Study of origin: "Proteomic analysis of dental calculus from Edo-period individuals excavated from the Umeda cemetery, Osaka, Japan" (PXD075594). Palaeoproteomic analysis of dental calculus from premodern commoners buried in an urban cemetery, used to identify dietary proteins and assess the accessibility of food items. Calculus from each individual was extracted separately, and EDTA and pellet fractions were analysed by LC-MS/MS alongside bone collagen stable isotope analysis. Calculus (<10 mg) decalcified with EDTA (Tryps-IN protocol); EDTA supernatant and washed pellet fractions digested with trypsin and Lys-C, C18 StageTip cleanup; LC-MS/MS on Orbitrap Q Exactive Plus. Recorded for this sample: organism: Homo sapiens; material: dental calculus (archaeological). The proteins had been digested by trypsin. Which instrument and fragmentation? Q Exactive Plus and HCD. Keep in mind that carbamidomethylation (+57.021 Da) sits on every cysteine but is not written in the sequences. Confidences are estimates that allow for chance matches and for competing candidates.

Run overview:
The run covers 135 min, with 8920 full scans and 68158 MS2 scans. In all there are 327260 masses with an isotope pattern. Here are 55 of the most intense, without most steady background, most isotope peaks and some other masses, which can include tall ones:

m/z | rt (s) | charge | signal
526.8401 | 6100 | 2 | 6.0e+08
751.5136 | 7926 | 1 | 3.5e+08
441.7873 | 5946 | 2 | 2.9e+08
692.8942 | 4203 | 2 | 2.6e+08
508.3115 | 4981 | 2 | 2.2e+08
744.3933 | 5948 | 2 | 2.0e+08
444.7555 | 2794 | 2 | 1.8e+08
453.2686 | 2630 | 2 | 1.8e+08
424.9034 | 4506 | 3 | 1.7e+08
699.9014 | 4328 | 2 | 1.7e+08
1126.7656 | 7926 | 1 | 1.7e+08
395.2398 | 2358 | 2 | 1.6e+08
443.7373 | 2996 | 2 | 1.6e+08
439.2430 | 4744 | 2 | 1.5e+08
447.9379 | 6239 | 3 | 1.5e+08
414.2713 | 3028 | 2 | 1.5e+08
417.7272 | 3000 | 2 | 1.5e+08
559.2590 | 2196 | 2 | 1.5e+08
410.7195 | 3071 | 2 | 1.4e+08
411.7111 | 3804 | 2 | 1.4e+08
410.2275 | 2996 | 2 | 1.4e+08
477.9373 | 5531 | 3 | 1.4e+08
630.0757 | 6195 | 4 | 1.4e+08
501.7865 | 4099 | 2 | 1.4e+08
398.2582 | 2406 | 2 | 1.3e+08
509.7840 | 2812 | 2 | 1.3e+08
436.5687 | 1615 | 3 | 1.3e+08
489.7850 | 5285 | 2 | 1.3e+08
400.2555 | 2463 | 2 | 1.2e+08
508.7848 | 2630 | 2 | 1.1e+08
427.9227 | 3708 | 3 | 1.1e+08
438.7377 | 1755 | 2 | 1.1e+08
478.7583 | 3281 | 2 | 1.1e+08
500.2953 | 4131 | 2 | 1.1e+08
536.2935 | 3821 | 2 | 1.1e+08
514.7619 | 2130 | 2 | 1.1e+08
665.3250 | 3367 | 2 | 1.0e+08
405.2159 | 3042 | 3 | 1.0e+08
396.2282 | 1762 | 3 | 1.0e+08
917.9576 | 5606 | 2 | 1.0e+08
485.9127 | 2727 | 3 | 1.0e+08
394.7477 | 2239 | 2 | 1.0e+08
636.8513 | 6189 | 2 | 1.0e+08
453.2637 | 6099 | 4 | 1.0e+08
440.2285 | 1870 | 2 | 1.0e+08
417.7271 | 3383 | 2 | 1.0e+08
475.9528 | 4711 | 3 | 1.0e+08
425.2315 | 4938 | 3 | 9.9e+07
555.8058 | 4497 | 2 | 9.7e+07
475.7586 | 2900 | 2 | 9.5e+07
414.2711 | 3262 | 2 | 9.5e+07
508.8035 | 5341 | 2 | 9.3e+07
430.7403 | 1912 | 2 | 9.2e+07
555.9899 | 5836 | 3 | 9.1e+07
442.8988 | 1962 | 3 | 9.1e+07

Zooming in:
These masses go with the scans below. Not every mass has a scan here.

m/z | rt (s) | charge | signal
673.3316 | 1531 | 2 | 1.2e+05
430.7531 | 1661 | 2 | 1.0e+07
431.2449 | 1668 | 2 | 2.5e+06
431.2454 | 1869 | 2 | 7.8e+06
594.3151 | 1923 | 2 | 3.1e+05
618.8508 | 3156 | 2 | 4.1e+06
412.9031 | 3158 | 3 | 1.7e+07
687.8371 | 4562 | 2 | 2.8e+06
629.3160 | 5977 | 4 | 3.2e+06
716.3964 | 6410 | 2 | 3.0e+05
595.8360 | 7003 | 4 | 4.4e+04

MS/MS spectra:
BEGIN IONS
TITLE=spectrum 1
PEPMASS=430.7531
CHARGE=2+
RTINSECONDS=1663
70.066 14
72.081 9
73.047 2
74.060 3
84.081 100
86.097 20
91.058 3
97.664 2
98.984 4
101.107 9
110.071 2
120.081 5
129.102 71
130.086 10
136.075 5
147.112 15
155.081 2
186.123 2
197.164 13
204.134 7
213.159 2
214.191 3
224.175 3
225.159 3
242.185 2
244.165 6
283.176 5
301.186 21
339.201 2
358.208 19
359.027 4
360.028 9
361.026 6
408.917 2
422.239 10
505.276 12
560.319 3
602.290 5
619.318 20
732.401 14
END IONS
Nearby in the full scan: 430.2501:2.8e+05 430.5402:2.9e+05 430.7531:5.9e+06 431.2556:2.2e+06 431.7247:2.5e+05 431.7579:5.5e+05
Interpretation: KINFGPGK
Reliability: firm, 99%
Assigned peaks:
70.07  P immonium
84.08  K-NH3 immonium
86.10  L/I immonium
101.11  a1
120.08  F immonium
129.10  y1-H2O
130.09  y1-NH3
147.11  y1
155.08  int GP
186.12  y2-H2O
204.13  y2
214.19  a2
224.18  b2-H2O
225.16  b2-NH3
242.19  b2
283.18  y3-H2O
301.19  y3
339.20  b3-NH3
358.21  y4
422.24  precursor-NH3²⁺
505.28  y5
560.32  b5
602.29  y6-NH3
619.32  y6
732.40  y7

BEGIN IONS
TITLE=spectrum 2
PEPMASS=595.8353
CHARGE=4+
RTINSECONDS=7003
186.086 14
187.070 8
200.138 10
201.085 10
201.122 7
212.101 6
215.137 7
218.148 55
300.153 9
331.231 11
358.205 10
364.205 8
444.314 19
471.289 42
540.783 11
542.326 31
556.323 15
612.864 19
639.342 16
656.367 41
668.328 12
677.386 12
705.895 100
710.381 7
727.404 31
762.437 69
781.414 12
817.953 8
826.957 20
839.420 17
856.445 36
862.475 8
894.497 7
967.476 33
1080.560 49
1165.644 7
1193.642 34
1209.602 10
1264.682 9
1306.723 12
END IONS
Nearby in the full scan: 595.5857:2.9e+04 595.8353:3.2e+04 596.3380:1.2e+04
Interpretation: KSAALANAELGELPRDIADLIAK as its M+1 isotope
Reliability: firm, 99%
Assigned peaks:
186.09  int AN
187.07  int GE
200.14  y2-H2O
201.09  int AE
201.12  y2-NH3
218.15  y2
300.15  int ELG
331.23  y3
358.21  b4
364.21  b8²⁺
444.31  y4
471.29  b5
542.33  b6
556.32  y10²⁺
612.86  y11²⁺
639.34  b7-NH3
656.37  b7
668.33  int PRDIAD
677.39  y12²⁺
705.90  y13²⁺
710.38  b8-NH3
727.40  b8
762.44  y14²⁺
817.95  y15-H2O²⁺
826.96  y15²⁺
839.42  b9-NH3
856.45  b9
862.48  y16²⁺

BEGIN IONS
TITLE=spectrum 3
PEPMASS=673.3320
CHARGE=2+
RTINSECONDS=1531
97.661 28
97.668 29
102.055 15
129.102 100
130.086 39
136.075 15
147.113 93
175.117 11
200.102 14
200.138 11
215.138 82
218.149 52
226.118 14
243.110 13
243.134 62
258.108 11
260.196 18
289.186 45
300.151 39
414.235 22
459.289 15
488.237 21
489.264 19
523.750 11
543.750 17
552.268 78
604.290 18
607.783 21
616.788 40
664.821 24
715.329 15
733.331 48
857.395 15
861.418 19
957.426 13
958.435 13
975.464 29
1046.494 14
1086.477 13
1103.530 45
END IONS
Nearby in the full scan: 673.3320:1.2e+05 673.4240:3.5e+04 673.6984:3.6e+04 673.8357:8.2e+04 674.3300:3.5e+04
Interpretation: LEGANKEDAEAAK
Reliability: firm, 99%
Assigned peaks:
102.06  E immonium
129.10  y1-H2O
130.09  y1-NH3
147.11  y1
200.14  y2-H2O
215.14  a2
218.15  y2
243.11  int GAN
243.13  b2
258.11  int EGA
289.19  y3
300.15  b3
488.24  y9²⁺
489.26  y5
523.75  y10²⁺
543.75  y11-NH3²⁺
552.27  y11²⁺
604.29  y6
607.78  y12-H2O²⁺
616.79  y12²⁺
664.82  precursor-NH3²⁺
715.33  y7-H2O
733.33  y7
857.40  b8
861.42  y8
958.44  y9-NH3
975.46  y9
1046.49  y10
1103.53  y11

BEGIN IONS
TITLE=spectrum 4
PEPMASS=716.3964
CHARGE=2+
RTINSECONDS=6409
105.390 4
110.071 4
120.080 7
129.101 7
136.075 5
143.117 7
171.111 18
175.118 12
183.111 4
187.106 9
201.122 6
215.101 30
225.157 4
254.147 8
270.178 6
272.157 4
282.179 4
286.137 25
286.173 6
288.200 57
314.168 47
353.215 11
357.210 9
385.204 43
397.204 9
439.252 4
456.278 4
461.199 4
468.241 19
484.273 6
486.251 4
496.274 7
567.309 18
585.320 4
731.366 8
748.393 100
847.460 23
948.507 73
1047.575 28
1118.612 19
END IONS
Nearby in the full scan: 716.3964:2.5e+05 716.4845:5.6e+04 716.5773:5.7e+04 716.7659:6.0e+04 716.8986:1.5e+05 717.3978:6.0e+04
Interpretation: VDVAVTVPFTDLR
Reliability: fair, 80%
Alternatives: VDVAVTVPFTDIR, speculative, 15%
Assigned peaks for the first candidate:
120.08  F immonium
143.12  int VA-CO
171.11  int VA
175.12  y1
183.11  int VT-H2O
187.11  a2
201.12  int VT
215.10  b2
254.15  int AVT-H2O
270.18  int VAV
272.16  int AVT
286.14  int DVA
286.17  a3
288.20  y2
314.17  b3
357.21  a4
385.20  b4
456.28  a5
461.20  int PFTD
484.27  b5
567.31  b6-H2O
585.32  b6
731.37  y6-NH3
748.39  y6
847.46  y7
948.51  y8
1047.58  y9
1118.61  y10

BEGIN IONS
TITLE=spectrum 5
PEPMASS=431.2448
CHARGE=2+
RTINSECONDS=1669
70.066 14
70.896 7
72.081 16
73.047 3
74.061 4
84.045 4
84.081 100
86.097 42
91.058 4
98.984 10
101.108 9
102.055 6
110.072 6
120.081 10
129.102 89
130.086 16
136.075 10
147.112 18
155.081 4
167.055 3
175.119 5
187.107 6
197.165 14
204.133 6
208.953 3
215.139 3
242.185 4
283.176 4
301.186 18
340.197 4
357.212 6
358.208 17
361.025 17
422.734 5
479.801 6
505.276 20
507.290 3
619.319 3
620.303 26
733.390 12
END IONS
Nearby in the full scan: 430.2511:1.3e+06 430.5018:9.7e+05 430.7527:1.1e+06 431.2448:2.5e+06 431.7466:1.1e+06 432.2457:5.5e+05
Compared with scan 1, this peptide measures about 0.98 Da heavier. The peaks in common include scan 1's b2, y1, y2, y3, y4 and y5. Moved by the same mass: scan 1's y6 to 620.30, y7 to 733.39.
Interpretation: KIN[+0.9840]FGPGK
Reliability: firm, 99%
Assigned peaks:
70.07  P immonium
84.08  K-NH3 immonium
86.10  L/I immonium
101.11  a1
120.08  F immonium
129.10  y1-H2O
130.09  y1-NH3
147.11  y1
155.08  int GP
187.11  y2-NH3
204.13  y2
242.19  b2
283.18  y3-H2O
301.19  y3
340.20  y4-H2O
357.21  b3
358.21  y4
422.73  precursor-NH3²⁺
505.28  y5
620.30  y6
733.39  y7

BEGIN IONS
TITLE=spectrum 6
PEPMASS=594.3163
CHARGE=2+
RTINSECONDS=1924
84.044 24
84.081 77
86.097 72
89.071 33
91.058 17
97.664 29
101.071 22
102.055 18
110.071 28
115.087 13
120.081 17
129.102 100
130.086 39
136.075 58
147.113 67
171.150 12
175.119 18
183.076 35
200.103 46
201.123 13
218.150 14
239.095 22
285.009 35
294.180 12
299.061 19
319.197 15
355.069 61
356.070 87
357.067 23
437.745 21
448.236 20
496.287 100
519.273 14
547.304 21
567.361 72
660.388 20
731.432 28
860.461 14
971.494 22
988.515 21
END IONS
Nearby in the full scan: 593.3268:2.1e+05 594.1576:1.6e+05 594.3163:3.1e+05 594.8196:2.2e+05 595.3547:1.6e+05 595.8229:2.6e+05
Interpretation: AQQEALVETAK
Reliability: firm, 99%
Assigned peaks:
84.04  E-H2O immonium
84.08  K-NH3 immonium
86.10  L/I immonium
101.07  Q immonium
102.06  E immonium
129.10  y1-H2O
130.09  y1-NH3
147.11  y1
183.08  b2-NH3
200.10  b2
201.12  y2-NH3
218.15  y2
319.20  y3
448.24  y4
547.30  y5
660.39  y6
731.43  y7
860.46  y8
971.49  y9-NH3
988.52  y9

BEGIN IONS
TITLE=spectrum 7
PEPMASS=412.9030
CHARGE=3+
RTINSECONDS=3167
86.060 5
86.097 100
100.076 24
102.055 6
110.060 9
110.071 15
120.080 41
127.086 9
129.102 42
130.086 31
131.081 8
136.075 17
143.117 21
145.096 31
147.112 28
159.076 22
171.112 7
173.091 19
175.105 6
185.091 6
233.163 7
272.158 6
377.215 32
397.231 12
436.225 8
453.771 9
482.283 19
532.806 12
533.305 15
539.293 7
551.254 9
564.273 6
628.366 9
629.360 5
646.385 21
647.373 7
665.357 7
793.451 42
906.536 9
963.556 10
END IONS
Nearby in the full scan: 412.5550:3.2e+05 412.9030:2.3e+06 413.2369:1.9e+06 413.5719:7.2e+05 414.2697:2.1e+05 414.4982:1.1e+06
Interpretation: ATTGLFLRTEK
Reliability: firm, 99%
Assigned peaks:
86.10  L/I immonium
102.06  E immonium
120.08  F immonium
129.10  y1-H2O
130.09  y1-NH3
131.08  int TG-CO
143.12  int GL-CO
145.10  a2
147.11  y1
159.08  int TG
171.11  int GL
173.09  b2
272.16  int TGL
397.23  y6²⁺
453.77  y7²⁺
482.28  y8²⁺
532.81  y9²⁺
533.31  y4
629.36  y5-NH3
646.39  y5
793.45  y6
906.54  y7
963.56  y8

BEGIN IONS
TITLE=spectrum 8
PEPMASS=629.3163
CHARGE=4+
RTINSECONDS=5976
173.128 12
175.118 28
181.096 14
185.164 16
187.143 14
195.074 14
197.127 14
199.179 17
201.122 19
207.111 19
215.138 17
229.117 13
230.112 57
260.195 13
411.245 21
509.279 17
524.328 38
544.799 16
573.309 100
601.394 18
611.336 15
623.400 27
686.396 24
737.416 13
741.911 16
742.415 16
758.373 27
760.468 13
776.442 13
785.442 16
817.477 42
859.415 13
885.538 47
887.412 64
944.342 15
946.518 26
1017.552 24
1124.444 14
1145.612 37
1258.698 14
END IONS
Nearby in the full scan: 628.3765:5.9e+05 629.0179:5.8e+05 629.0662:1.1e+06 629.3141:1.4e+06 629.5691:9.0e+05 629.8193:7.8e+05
Interpretation: TQYSFSDDPTLLGAAEGHVLHVR as its M+1 isotope
Reliability: firm, 99%
Assigned peaks:
175.12  y1
187.14  int TL-CO
197.13  int TL-H2O
215.14  int TL
230.11  b2
411.25  y3
509.28  y9²⁺
524.33  y4
544.80  y10²⁺
573.31  y11²⁺
623.40  y5
686.40  y13²⁺
776.44  y15-H2O²⁺
785.44  y15²⁺
817.48  y7
946.52  y8
1017.55  y9
1124.44  b10-H2O
1145.61  y11
1258.70  y12

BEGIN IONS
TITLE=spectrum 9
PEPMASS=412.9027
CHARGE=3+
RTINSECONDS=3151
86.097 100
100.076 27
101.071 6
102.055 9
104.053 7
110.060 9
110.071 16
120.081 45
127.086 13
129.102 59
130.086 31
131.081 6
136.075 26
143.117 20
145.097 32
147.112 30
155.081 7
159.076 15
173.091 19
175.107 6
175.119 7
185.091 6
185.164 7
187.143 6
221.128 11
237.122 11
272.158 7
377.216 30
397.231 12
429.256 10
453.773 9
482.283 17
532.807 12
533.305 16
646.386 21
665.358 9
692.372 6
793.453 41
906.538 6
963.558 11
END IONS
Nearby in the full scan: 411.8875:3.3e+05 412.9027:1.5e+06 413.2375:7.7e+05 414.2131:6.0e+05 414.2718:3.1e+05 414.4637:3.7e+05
Same precursor as scan 7 and at about the same time. The peaks in common include that scan's y5, y6, y6²⁺, y7, y7²⁺, y8, y8²⁺ and y9²⁺.
Interpretation: ATTGLFLRTEK
Reliability: firm, 99%
Assigned peaks:
86.10  L/I immonium
102.06  E immonium
120.08  F immonium
129.10  y1-H2O
130.09  y1-NH3
131.08  int TG-CO
145.10  a2
147.11  y1
155.08  b2-H2O
159.08  int TG
173.09  b2
272.16  int TGL
397.23  y6²⁺
453.77  y7²⁺
482.28  y8²⁺
532.81  y9²⁺
533.31  y4
646.39  y5
793.45  y6
906.54  y7
963.56  y8

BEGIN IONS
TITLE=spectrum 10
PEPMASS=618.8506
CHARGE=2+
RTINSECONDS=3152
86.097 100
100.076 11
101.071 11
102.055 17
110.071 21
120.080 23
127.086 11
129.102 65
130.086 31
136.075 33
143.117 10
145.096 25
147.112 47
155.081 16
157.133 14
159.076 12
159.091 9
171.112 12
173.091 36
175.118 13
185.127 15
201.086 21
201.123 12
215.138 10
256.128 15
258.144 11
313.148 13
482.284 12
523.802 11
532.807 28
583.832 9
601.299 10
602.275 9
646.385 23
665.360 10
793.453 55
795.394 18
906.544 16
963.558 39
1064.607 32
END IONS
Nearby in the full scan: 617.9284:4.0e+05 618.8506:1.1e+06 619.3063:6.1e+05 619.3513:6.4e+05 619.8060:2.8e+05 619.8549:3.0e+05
Same neutral mass as scan 9, in a different charge state and at about the same time. Recurring here: scan 9's b2, y1, y5, y6, y7, y8, y8²⁺ and y9²⁺.
Interpretation: ATTGLFLRTEK
Reliability: firm, 99%
Assigned peaks:
86.10  L/I immonium
102.06  E immonium
120.08  F immonium
129.10  y1-H2O
130.09  y1-NH3
143.12  int GL-CO
145.10  a2
147.11  y1
155.08  b2-H2O
159.08  int TG
171.11  int GL
173.09  b2
256.13  b3-H2O
258.14  y2-H2O
313.15  b4-H2O
482.28  y8²⁺
523.80  y9-H2O²⁺
532.81  y9²⁺
646.39  y5
793.45  y6
906.54  y7
963.56  y8
1064.61  y9

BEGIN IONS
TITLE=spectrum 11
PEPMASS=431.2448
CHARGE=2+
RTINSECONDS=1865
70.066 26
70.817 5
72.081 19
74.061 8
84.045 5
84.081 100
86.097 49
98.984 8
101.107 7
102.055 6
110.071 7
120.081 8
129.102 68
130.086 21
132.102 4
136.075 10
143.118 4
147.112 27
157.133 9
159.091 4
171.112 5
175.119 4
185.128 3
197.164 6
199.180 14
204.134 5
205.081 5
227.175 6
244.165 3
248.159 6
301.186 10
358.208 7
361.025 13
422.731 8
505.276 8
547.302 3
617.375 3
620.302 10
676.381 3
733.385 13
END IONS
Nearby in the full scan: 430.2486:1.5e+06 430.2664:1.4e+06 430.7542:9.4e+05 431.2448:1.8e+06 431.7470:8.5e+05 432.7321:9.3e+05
The same precursor as scan 5, but 3 min later. Shared peaks include scan 5's y1, y2, y3, y4, y5, y6 and y7.
Interpretation: KIN[+0.9840]FGPGK
Reliability: firm, 99%
Assigned peaks:
70.07  P immonium
84.08  K-NH3 immonium
86.10  L/I immonium
101.11  a1
120.08  F immonium
129.10  y1-H2O
130.09  y1-NH3
147.11  y1
204.13  y2
301.19  y3
358.21  y4
422.73  precursor-NH3²⁺
505.28  y5
620.30  y6
733.39  y7

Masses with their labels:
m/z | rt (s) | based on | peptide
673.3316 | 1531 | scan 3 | LEGANKEDAEAAK
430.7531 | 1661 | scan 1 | KINFGPGK
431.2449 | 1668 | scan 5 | KIN[+0.9840]FGPGK
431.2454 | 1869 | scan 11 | KIN[+0.9840]FGPGK
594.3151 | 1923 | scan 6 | AQQEALVETAK
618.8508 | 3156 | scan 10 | ATTGLFLRTEK
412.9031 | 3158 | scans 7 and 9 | ATTGLFLRTEK
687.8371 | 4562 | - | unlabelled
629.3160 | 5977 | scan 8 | TQYSFSDDPTLLGAAEGHVLHVR as its M+1 isotope
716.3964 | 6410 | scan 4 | VDVAVTVPFTDLR (I or L uncertain)
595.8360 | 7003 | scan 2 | KSAALANAELGELPRDIADLIAK as its M+1 isotope